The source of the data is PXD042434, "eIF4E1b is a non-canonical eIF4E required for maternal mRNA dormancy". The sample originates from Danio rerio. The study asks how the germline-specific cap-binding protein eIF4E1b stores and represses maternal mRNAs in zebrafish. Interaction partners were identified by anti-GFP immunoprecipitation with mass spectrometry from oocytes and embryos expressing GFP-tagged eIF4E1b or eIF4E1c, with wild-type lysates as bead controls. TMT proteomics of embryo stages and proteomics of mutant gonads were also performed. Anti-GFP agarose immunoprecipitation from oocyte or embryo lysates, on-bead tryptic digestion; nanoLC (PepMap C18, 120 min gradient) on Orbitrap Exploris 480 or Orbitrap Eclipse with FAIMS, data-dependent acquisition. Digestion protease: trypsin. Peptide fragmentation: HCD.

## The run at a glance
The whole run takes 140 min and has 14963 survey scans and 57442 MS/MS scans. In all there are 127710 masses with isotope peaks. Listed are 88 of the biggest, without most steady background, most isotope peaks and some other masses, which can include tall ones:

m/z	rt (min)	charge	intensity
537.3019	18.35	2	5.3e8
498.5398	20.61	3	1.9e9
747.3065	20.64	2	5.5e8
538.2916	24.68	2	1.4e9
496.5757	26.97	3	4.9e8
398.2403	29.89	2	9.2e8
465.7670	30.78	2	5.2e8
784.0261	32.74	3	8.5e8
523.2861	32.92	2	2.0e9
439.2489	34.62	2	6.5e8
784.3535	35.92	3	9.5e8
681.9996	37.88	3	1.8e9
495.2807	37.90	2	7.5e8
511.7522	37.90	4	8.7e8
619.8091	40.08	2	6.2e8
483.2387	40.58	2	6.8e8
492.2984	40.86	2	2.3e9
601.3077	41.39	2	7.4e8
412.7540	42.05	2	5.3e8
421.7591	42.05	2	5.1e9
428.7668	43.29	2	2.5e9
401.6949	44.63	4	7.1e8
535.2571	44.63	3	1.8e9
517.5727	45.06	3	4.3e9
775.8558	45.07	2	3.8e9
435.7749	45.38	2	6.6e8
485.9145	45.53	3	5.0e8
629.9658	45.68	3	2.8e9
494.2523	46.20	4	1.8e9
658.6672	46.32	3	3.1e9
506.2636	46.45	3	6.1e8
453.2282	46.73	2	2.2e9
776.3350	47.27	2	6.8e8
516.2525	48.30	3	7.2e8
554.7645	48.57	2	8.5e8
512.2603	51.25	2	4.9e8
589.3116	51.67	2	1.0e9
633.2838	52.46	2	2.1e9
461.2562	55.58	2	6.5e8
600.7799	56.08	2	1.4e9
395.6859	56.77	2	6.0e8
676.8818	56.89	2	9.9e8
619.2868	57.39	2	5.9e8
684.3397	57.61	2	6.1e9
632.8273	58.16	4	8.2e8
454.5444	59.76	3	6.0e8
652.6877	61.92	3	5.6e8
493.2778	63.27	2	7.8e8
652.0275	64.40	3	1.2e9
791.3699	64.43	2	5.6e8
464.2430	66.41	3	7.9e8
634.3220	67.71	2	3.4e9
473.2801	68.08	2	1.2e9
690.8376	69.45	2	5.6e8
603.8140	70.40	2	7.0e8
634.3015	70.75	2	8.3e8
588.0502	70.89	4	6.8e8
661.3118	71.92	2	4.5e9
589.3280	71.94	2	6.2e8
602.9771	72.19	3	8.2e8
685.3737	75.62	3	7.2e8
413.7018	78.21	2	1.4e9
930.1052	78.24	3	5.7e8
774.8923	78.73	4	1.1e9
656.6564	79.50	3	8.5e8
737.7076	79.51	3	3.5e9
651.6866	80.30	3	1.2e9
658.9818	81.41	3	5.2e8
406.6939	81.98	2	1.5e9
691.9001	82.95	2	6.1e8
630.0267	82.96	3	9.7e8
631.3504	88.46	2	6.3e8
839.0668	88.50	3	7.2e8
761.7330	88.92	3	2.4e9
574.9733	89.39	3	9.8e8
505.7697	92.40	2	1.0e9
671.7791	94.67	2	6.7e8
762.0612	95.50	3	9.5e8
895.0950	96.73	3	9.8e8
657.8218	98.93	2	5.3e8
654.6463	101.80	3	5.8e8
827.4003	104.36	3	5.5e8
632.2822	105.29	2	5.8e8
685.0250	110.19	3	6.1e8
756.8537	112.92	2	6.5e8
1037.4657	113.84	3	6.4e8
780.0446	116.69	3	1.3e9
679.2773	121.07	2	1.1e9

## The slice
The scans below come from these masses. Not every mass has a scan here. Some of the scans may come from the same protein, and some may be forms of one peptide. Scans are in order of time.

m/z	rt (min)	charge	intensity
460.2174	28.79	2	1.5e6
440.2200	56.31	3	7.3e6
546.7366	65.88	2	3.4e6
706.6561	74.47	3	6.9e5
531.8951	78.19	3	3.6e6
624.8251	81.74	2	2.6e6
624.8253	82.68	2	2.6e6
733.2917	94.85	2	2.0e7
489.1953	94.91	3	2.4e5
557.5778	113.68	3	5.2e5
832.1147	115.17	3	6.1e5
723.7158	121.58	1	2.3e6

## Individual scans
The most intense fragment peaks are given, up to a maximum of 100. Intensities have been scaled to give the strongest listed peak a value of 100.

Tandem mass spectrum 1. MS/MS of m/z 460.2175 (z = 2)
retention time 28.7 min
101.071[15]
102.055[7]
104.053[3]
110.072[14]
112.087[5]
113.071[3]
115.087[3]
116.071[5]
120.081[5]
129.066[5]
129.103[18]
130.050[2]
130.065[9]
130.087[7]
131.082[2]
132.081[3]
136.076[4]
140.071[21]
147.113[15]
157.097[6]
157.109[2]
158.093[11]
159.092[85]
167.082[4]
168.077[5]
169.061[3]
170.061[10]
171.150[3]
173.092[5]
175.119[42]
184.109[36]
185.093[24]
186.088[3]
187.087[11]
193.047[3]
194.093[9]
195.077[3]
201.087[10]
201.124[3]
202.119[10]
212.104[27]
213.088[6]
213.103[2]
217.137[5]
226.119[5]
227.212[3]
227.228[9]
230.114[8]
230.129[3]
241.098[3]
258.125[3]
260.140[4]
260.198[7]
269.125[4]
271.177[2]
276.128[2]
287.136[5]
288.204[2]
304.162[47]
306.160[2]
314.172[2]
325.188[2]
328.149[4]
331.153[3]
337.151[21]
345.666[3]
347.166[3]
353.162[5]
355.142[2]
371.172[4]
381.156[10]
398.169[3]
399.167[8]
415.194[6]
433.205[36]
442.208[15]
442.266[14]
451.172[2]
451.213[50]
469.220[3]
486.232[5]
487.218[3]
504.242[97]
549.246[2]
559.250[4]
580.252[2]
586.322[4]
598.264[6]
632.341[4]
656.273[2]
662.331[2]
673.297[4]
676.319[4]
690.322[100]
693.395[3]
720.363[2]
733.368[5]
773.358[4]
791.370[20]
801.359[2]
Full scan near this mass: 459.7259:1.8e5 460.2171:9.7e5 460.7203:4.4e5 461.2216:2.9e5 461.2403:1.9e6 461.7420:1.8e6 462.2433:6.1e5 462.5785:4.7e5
Best hit: QTWAEER, probability 0.99
From: LSM14A mRNA processing body assembly factor b isoform X1 (lsm14ab, A0A0R4IVM1)
Fragment ions:
a1: 101.071
E immonium: 102.055
R-NH3 immonium: 112.087
y1-H2O: 157.109
y1-NH3: 158.093
W immonium: 159.092
internal-AE-CO: 173.092
y1: 175.119
internal-AE: 201.087
a2: 202.119
b2-H2O: 212.104
b2-NH3: 213.088
b2: 230.114
internal-WA-CO: 230.129
internal-WA: 258.125
y2-NH3: 287.136
y2: 304.162
y5-NH3 2+: 337.151
y5 2+: 345.666
b3-NH3: 399.167
y3-H2O: 415.194
y3: 433.205
p-H2O 2+: 451.213
b4-H2O: 469.220
y4-H2O: 486.232
y4-NH3: 487.218
y4: 504.242
b5-H2O: 598.264
y5-NH3: 673.297
y5: 690.322
y6-H2O: 773.358
y6: 791.370

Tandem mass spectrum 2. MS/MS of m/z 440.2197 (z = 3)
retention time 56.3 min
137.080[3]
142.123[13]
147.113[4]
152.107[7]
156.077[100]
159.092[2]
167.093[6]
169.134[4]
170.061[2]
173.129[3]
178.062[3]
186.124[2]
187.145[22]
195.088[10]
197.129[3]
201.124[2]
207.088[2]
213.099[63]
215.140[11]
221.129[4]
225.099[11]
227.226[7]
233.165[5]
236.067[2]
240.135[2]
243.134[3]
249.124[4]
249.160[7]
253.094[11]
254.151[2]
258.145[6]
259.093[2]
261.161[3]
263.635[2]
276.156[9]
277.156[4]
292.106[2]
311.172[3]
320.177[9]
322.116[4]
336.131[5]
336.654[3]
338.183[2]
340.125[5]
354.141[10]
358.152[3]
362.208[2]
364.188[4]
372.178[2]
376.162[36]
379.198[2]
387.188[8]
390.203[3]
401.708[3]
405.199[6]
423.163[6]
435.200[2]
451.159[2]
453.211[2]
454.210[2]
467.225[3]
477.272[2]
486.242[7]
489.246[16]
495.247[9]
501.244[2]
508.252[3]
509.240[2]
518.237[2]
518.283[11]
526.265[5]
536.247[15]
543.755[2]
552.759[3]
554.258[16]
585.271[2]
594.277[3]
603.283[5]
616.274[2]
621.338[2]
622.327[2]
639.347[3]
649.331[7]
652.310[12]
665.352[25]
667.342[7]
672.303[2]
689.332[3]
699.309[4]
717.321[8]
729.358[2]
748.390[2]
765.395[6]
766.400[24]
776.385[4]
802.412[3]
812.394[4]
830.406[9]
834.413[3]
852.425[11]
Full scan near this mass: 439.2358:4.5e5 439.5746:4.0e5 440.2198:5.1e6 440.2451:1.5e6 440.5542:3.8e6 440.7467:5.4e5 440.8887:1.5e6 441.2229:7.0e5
Best hit: no peptide assigned

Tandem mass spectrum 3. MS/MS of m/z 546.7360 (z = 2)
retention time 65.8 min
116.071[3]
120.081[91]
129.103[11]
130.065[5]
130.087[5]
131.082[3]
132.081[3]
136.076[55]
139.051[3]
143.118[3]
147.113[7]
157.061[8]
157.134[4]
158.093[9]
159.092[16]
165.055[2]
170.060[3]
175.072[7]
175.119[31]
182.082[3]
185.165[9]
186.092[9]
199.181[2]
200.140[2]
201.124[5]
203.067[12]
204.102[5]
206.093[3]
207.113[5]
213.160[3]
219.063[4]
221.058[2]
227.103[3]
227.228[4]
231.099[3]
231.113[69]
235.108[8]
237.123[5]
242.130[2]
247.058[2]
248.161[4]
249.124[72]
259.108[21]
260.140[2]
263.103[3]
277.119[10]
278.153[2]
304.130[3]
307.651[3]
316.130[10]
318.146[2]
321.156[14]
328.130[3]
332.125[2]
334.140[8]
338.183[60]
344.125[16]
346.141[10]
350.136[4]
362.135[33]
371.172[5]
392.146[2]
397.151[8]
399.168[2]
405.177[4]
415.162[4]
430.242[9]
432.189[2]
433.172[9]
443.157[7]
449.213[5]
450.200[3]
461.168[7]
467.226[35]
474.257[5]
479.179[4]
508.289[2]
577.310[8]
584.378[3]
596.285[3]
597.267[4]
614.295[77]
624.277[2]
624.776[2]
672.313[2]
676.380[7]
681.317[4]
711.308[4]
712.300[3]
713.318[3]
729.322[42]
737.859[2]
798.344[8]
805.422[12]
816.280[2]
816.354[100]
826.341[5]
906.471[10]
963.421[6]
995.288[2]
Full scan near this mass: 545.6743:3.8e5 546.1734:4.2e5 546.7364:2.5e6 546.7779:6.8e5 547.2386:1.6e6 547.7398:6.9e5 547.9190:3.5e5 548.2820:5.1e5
Best hit: EFSDFEYR, probability 0.99
From: LSM14A mRNA processing body assembly factor b isoform X1 (lsm14ab, A0A0R4IVM1)
Fragment ions:
F immonium: 120.081
Y immonium: 136.076
y1-NH3: 158.093
internal-SD-CO: 175.072
y1: 175.119
internal-SD: 203.067
internal-FS-CO: 207.113
internal-FS: 235.108
a2: 249.124
b2-H2O: 259.108
internal-DF: 263.103
b2: 277.119
y4 2+: 307.651
y2-NH3: 321.156
internal-FSD-H2O: 332.125
y2: 338.183
b3-H2O: 346.141
internal-FSD: 350.136
internal-DFE: 392.146
y3-H2O: 449.213
y3-NH3: 450.200
b4-H2O: 461.168
y3: 467.226
b4: 479.179
y4-H2O: 596.285
y4-NH3: 597.267
y4: 614.295
y5-H2O: 711.308
y5-NH3: 712.300
y5: 729.322
y6-H2O: 798.344
y6: 816.354
y7: 963.421
Another precursor seems to contribute: WTEVFPSAR [z=2] - y4 430.242, y5 577.310, y6 676.380, y7 805.422, y8 906.471

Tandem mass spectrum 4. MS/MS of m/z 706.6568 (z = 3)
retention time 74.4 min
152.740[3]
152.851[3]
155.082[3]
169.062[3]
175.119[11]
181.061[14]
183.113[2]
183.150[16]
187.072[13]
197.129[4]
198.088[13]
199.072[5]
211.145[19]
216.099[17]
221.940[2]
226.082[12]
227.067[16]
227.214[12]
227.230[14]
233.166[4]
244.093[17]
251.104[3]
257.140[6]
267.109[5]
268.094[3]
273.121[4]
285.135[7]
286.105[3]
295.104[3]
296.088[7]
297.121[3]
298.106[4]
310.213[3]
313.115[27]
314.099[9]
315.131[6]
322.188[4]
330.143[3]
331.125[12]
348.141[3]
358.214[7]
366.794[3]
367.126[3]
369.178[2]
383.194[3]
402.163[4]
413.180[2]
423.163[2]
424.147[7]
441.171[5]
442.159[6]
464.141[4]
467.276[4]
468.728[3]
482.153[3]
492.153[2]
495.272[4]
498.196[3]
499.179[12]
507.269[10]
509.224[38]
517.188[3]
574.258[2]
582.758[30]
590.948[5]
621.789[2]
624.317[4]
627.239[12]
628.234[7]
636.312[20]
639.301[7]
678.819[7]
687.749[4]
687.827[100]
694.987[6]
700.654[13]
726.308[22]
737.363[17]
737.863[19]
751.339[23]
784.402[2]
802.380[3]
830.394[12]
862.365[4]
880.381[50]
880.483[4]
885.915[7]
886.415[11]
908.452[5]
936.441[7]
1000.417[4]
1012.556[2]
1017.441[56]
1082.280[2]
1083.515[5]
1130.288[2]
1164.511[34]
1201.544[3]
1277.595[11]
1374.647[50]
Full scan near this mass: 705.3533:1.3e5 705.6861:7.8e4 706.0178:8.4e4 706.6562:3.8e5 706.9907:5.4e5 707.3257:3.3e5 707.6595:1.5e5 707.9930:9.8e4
Best hit: QDSQGEVPLFHEDENAFR, probability 0.99
From: Golgi apparatus membrane protein TVP23 homolog (zgc:112148, Q561U5)
Fragment ions:
internal-GE-H2O: 169.062
y1: 175.119
internal-PL-CO: 183.150
internal-GE: 187.072
internal-VP: 197.129
internal-PL: 211.145
a2: 216.099
b2-H2O: 226.082
b2-NH3: 227.067
b2: 244.093
internal-FH-CO: 257.140
internal-HE: 267.109
internal-SQG: 273.121
internal-FH: 285.135
internal-QGE-H2O: 297.121
internal-VPL: 310.213
b3-H2O: 313.115
b3-NH3: 314.099
internal-QGE: 315.131
y2: 322.188
b3: 331.125
internal-PLF: 358.214
internal-GEVP: 383.194
internal-SQGE: 402.163
b4-H2O: 441.171
b4-NH3: 442.159
internal-PLFH: 495.272
b5-H2O: 498.196
b5-NH3: 499.179
y4: 507.269
y8 2+: 509.224
y9 2+: 582.758
internal-PLFHE: 624.317
b6-H2O: 627.239
y5: 636.312
y10 2+: 639.301
y11-H2O 2+: 678.819
y11 2+: 687.827
p-H2O 3+: 700.654
b7-H2O: 726.308
y12 2+: 737.363
y12 2+ isotope: 737.863
y6: 751.339
y14 2+: 830.394
y7-H2O: 862.365
y7: 880.381
y15-NH3 2+: 885.915
y15-NH3 2+ isotope: 886.415
b9-H2O: 936.441
y8-NH3: 1000.417
y8: 1017.441
b10-H2O: 1083.515
y9: 1164.511
y10: 1277.595
y11: 1374.647

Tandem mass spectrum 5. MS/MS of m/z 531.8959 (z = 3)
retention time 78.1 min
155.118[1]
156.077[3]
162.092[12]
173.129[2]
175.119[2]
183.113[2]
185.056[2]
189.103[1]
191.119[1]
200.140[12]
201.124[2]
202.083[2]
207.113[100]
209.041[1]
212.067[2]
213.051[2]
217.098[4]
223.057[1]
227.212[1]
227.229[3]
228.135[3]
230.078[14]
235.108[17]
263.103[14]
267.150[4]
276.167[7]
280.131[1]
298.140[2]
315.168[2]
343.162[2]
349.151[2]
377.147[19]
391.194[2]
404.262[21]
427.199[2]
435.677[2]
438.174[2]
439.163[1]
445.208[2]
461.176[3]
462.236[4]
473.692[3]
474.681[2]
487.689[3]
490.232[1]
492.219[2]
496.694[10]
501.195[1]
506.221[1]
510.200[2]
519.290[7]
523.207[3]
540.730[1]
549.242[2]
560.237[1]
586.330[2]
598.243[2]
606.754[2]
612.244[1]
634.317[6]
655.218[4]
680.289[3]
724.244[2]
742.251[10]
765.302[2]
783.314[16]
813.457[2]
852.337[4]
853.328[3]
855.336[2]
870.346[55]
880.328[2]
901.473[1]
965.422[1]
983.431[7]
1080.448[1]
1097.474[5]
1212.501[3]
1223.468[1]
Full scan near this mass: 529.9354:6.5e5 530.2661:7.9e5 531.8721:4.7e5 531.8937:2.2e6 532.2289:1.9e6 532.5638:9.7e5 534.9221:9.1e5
Best hit: SFFDNISC[+45.9877]DDTRK, probability 0.90
From: LSM14A mRNA processing body assembly factor b isoform X1 (lsm14ab, A0A0R4IVM1)
Fragment ions:
internal-IS-CO: 173.129
internal-IS-H2O: 183.113
internal-NI-CO: 200.140
internal-IS: 201.124
internal-DN-CO: 202.083
a2: 207.113
b2-H2O: 217.098
internal-NI: 228.135
internal-DN: 230.078
b2: 235.108
internal-FD: 263.103
internal-NIS: 315.168
internal-DNI: 343.162
internal-FDN: 377.147
y3: 404.262
y7 2+: 435.677
internal-FDNI: 490.232
y8 2+: 492.219
y4: 519.290
y9-NH3 2+: 540.730
y9 2+: 549.242
y10-NH3 2+: 598.243
y10 2+: 606.754
y5: 634.317
y11 2+: 680.289
y6-H2O: 765.302
y6: 783.314
y7-H2O: 852.337
y7: 870.346
y8-H2O: 965.422
y8: 983.431
y9-NH3: 1080.448
y9: 1097.474
y10: 1212.501

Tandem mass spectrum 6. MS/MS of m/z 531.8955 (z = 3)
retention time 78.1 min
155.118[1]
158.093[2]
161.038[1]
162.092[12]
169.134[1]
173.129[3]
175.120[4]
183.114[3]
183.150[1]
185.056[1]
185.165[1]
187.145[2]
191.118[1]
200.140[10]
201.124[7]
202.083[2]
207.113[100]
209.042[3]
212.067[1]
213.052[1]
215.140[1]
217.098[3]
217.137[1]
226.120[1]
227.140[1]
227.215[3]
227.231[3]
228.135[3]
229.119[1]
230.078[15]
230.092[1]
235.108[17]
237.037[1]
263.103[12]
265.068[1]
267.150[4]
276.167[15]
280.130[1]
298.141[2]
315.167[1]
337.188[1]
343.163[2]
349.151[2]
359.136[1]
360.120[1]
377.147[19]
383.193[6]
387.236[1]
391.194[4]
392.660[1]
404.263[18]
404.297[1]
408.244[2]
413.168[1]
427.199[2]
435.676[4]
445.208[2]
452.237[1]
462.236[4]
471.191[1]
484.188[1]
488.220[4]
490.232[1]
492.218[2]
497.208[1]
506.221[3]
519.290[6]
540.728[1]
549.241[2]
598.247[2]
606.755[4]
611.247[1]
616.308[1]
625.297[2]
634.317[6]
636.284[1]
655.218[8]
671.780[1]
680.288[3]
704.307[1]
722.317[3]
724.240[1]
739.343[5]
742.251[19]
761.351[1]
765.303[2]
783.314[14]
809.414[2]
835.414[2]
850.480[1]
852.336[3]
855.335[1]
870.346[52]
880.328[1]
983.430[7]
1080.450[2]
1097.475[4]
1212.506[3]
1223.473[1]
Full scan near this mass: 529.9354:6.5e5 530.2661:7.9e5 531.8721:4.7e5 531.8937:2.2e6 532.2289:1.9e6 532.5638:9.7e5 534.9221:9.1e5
Same precursor as scan 5 and at about the same time. Recurring here: that scan's y7 2+, y8, y8 2+, y9, y9 2+, y10, y10 2+ and y11 2+.
Best hit: SFFDNISC[+45.9877]DDTRK, probability 0.90
From: LSM14A mRNA processing body assembly factor b isoform X1 (lsm14ab, A0A0R4IVM1)
Fragment ions:
internal-IS-CO: 173.129
internal-IS-H2O: 183.114
internal-NI-CO: 200.140
internal-IS: 201.124
internal-DN-CO: 202.083
a2: 207.113
internal-SC[+45.9877]-CO: 209.042
b2-H2O: 217.098
internal-NI: 228.135
internal-DN: 230.078
b2: 235.108
internal-SC[+45.9877]: 237.037
internal-FD: 263.103
internal-NIS: 315.167
internal-DNI: 343.163
internal-FDN: 377.147
y3-NH3: 387.236
y3: 404.263
y7 2+: 435.676
internal-FDNI: 490.232
y8 2+: 492.218
b4: 497.208
y4: 519.290
y9-NH3 2+: 540.728
y9 2+: 549.241
y10 2+: 606.755
b5: 611.247
y5-H2O: 616.308
y5: 634.317
y11-NH3 2+: 671.780
y11 2+: 680.288
y6-H2O: 765.303
y6: 783.314
y7-H2O: 852.336
y7: 870.346
y8: 983.430
y9-NH3: 1080.450
y9: 1097.475
y10: 1212.506

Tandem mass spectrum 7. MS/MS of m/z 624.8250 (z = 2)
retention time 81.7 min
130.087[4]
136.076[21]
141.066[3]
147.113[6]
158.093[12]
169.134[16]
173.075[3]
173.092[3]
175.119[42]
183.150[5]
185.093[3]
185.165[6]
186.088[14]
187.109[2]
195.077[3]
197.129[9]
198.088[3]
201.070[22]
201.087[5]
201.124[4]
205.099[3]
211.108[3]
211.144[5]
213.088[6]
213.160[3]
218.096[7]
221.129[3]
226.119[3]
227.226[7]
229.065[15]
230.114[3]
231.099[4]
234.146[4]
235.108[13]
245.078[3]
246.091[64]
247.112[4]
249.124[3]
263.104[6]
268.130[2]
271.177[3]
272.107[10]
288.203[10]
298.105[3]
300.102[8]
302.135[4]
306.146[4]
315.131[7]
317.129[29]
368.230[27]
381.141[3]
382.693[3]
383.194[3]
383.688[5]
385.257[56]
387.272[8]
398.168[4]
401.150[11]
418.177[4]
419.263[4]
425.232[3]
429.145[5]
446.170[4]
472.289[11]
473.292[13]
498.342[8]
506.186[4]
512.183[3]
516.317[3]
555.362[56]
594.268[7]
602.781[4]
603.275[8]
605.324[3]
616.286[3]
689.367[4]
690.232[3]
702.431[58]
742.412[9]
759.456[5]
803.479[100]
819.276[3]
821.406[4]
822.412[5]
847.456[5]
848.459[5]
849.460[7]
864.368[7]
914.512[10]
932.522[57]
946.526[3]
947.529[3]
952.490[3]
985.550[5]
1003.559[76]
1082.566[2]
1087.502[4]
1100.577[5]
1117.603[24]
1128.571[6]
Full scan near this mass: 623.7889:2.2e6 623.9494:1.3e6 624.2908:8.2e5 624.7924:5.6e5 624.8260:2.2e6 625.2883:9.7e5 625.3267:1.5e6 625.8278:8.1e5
Best hit: MNAETFGIPLR, probability 0.50; MNAETFGLPLR, probability 0.50
These differ only by I and L, which have the same mass.
From: LSM14A mRNA processing body assembly factor b isoform X1 (lsm14ab, A0A0R4IVM1)
Fragment ions (first sequence):
y1-NH3: 158.093
internal-AE-CO: 173.092
y1: 175.119
internal-IP-CO: 183.150
internal-NA: 186.088
internal-AE: 201.087
internal-FG: 205.099
internal-IP: 211.144
internal-ET-H2O: 213.088
a2: 218.096
internal-TF-CO: 221.129
b2-NH3: 229.065
internal-ET: 231.099
b2: 246.091
internal-TF: 249.124
y2-NH3: 271.177
y2: 288.203
b3-NH3: 300.102
internal-AET: 302.135
internal-TFG: 306.146
internal-NAE: 315.131
b3: 317.129
y3-NH3: 368.230
y3: 385.257
a4: 418.177
b4-NH3: 429.145
b4: 446.170
y4: 498.342
y5: 555.362
y6: 702.431
y7: 803.479
y8-H2O: 914.512
y8: 932.522
y9-H2O: 985.550
y9: 1003.559
y10-NH3: 1100.577
y10: 1117.603

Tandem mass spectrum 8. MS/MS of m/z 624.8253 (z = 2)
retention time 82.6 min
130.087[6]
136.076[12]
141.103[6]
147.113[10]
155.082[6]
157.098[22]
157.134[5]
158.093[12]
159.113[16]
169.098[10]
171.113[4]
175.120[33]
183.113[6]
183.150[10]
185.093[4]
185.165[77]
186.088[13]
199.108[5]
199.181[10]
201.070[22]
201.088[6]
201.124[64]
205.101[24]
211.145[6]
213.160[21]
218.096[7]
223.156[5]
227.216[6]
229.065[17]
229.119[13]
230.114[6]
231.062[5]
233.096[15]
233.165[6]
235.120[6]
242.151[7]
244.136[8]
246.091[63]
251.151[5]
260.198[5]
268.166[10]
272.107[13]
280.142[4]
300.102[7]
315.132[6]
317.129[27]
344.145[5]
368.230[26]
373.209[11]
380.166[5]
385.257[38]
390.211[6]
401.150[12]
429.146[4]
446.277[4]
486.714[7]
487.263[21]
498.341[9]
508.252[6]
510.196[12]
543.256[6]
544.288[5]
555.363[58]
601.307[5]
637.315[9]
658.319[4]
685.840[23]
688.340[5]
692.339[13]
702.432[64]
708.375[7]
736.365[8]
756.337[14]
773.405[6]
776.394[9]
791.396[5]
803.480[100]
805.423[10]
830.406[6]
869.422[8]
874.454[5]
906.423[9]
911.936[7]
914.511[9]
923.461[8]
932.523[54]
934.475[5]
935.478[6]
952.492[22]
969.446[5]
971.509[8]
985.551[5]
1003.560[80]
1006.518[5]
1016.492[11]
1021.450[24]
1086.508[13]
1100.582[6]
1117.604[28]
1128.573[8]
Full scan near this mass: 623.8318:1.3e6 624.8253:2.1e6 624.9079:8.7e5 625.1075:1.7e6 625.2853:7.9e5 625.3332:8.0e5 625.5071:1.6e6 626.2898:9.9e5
Best hit: MNAETFGIPLR, probability 0.50; MNAETFGLPLR, probability 0.50
These differ only by I and L, which have the same mass.
From: LSM14A mRNA processing body assembly factor b isoform X1 (lsm14ab, A0A0R4IVM1)
Fragment ions (first sequence):
y1-NH3: 158.093
internal-GI: 171.113
y1: 175.120
internal-IP-CO: 183.150
internal-NA: 186.088
internal-AE: 201.088
internal-IP: 211.145
a2: 218.096
b2-NH3: 229.065
b2: 246.091
internal-GIP: 268.166
b3-NH3: 300.102
internal-NAE: 315.132
b3: 317.129
y3-NH3: 368.230
y3: 385.257
b4-NH3: 429.146
y4: 498.341
y5: 555.363
y6: 702.432
y7: 803.480
y8-H2O: 914.511
y8: 932.523
y9-H2O: 985.551
y9: 1003.560
y10-NH3: 1100.582
y10: 1117.604
Another precursor seems to contribute: DLDDEESWIK [z=2] - y1 147.113, b2 229.119, y2 260.198, b3 344.145, y3 446.277, y6 791.396, y7 906.423, y8 1021.450

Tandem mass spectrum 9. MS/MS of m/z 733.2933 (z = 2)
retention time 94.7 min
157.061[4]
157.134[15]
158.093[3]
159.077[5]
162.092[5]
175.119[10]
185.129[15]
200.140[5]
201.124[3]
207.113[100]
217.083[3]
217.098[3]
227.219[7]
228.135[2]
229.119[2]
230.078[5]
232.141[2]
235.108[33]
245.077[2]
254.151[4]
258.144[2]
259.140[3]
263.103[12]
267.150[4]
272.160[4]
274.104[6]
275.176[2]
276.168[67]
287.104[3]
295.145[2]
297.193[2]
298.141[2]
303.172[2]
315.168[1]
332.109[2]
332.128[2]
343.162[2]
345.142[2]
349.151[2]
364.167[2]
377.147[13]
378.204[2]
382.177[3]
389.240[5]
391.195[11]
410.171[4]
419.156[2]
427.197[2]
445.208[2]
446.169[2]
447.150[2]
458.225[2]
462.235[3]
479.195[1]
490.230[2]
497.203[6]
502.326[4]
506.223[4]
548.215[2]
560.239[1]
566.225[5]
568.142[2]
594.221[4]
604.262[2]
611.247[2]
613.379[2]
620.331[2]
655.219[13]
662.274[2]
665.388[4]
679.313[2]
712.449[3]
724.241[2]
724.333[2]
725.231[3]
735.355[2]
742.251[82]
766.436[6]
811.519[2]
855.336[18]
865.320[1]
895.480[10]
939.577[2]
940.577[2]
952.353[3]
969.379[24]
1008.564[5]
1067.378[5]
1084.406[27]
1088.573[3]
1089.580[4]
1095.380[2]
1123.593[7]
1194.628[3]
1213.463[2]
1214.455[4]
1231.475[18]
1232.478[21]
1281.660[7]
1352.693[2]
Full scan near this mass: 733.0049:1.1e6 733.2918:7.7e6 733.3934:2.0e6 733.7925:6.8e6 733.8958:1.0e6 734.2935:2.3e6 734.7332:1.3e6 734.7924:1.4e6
Against scan 6, this peptide measures about 128.09 Da lighter. Recurring here: scan 6's b2, b4 and b5. Shifted by that mass: scan 6's y3 to 276.168 (y2 here), y4 to 391.195 (y3 here), y5 to 506.223 (y4 here), y6 to 655.219 (y5 here), y7 to 742.251 (y6 here).
Best hit: SFFDNISC[+45.9877]DDTR, probability 0.90
From: LSM14A mRNA processing body assembly factor b isoform X1 (lsm14ab, A0A0R4IVM1)
Fragment ions:
y1-NH3: 158.093
y1: 175.119
internal-NI-CO: 200.140
internal-IS: 201.124
a2: 207.113
internal-DT: 217.083
b2-H2O: 217.098
internal-NI: 228.135
internal-DN: 230.078
b2: 235.108
y2-NH3: 259.140
internal-FD: 263.103
internal-FF-CO: 267.150
y2: 276.168
internal-FF: 295.145
internal-NIS: 315.168
internal-DDT: 332.109
internal-DNI: 343.162
b3-H2O: 364.167
internal-FDN: 377.147
b3: 382.177
y3: 391.195
internal-FFD: 410.171
b4-H2O: 479.195
internal-FDNI: 490.230
b4: 497.203
y4: 506.223
b5-NH3: 594.221
b5: 611.247
y5: 655.219
y6-H2O: 724.241
b6: 724.333
y6-NH3: 725.231
y6: 742.251
y7: 855.336
y8-NH3: 952.353
y8: 969.379
y9-NH3: 1067.378
y9: 1084.406
y10-H2O: 1213.463
y10-NH3: 1214.455
y10: 1231.475
y10 isotope: 1232.478
Another precursor seems to contribute: LASADIETYLLEK [z=2] - b2 185.129, b3 272.160, y3 389.240, b5 458.225, y4 502.326, y5 665.388, y6 766.436, y7 895.480, y8 1008.564, y9 1123.593, y10 1194.628, y11 1281.660, y12 1352.693

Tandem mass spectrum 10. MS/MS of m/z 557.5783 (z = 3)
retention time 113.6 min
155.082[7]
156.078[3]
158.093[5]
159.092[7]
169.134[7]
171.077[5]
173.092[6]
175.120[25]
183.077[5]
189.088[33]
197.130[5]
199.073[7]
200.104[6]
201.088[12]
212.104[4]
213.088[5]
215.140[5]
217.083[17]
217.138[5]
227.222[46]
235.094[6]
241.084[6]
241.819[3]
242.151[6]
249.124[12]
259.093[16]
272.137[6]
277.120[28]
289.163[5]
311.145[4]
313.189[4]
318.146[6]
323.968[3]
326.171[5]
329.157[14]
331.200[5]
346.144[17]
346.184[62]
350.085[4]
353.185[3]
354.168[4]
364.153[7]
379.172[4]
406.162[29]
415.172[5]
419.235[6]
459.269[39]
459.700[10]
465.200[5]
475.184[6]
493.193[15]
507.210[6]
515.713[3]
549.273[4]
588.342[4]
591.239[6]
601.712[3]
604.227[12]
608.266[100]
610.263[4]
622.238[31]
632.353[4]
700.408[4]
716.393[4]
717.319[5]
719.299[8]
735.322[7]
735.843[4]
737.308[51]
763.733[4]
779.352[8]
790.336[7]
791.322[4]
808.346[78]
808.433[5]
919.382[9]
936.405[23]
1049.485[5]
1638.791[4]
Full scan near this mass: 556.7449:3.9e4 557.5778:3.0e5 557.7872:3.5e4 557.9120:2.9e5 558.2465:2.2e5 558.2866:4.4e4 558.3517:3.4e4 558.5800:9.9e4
Best hit: not identified

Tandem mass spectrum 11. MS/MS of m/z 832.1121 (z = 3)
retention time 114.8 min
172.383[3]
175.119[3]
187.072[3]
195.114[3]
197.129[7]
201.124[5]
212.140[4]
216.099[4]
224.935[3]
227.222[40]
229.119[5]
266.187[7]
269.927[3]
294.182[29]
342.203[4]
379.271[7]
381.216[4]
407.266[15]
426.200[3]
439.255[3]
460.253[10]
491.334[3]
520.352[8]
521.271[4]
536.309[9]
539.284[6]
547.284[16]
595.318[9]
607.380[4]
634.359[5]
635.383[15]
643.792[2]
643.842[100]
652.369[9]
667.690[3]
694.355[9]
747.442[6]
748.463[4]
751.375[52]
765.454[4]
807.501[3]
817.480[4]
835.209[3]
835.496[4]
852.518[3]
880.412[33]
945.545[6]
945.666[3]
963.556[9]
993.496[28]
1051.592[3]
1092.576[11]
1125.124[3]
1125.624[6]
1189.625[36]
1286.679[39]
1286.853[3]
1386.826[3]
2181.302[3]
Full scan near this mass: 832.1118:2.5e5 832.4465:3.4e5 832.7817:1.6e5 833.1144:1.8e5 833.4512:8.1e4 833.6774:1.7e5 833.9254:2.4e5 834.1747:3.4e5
Best hit: SASPPVLLDLSQPPVIEGFSPTSR, probability 0.99
From: HIG1 domain family member 2A, mitochondrial (higd2a, Q566Y4)
Fragment ions:
y1: 175.119
internal-EG: 187.072
internal-PP: 195.114
internal-PV: 197.129
internal-LS: 201.124
internal-SQ: 216.099
internal-LD: 229.119
internal-PPV: 294.182
internal-LLD: 342.203
internal-SPPV: 381.216
internal-PPVL: 407.266
internal-PVIE: 439.255
y4: 460.253
internal-PPVLL: 520.352
b6-H2O: 521.271
internal-PPVIE: 536.309
b6: 539.284
y5: 547.284
y11 2+: 595.318
b7-H2O: 634.359
internal-PPVLLD: 635.383
y12 2+: 643.842
b7: 652.369
y6: 694.355
b8-H2O: 747.442
y7: 751.375
b8: 765.454
y8: 880.412
y9: 993.496
y10: 1092.576
y21 2+: 1125.124
y21 2+ isotope: 1125.624
y11: 1189.625
y12: 1286.679

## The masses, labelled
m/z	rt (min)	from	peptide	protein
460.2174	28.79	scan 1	QTWAEER	lsm14ab
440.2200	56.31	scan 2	no label	-
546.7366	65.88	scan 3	EFSDFEYR	lsm14ab
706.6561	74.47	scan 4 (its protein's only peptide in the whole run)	QDSQGEVPLFHEDENAFR	Golgi apparatus membrane protein TVP23 homolog (Q561U5) (rests on one peptide)
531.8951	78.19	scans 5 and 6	SFFDNISC[+45.9877]DDTRK	lsm14ab
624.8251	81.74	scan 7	MNAETFGIPLR (I or L uncertain)	lsm14ab
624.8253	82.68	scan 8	MNAETFGIPLR (I or L uncertain)	lsm14ab
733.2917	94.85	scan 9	SFFDNISC[+45.9877]DDTR	lsm14ab
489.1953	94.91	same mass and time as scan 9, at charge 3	SFFDNISC[+45.9877]DDTR	lsm14ab
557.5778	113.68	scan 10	no label	-
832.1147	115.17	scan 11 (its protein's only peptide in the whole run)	SASPPVLLDLSQPPVIEGFSPTSR	higd2a (rests on one peptide)
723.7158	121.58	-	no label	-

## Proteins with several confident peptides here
- Scans 1, 3, 5, 6, 7, 8 and 9: 5 peptides of LSM14A mRNA processing body assembly factor b isoform X1 (lsm14ab, A0A0R4IVM1). These scans cover residues 365-377, 391-397, 399-409 and 465-472 of its 479 residues.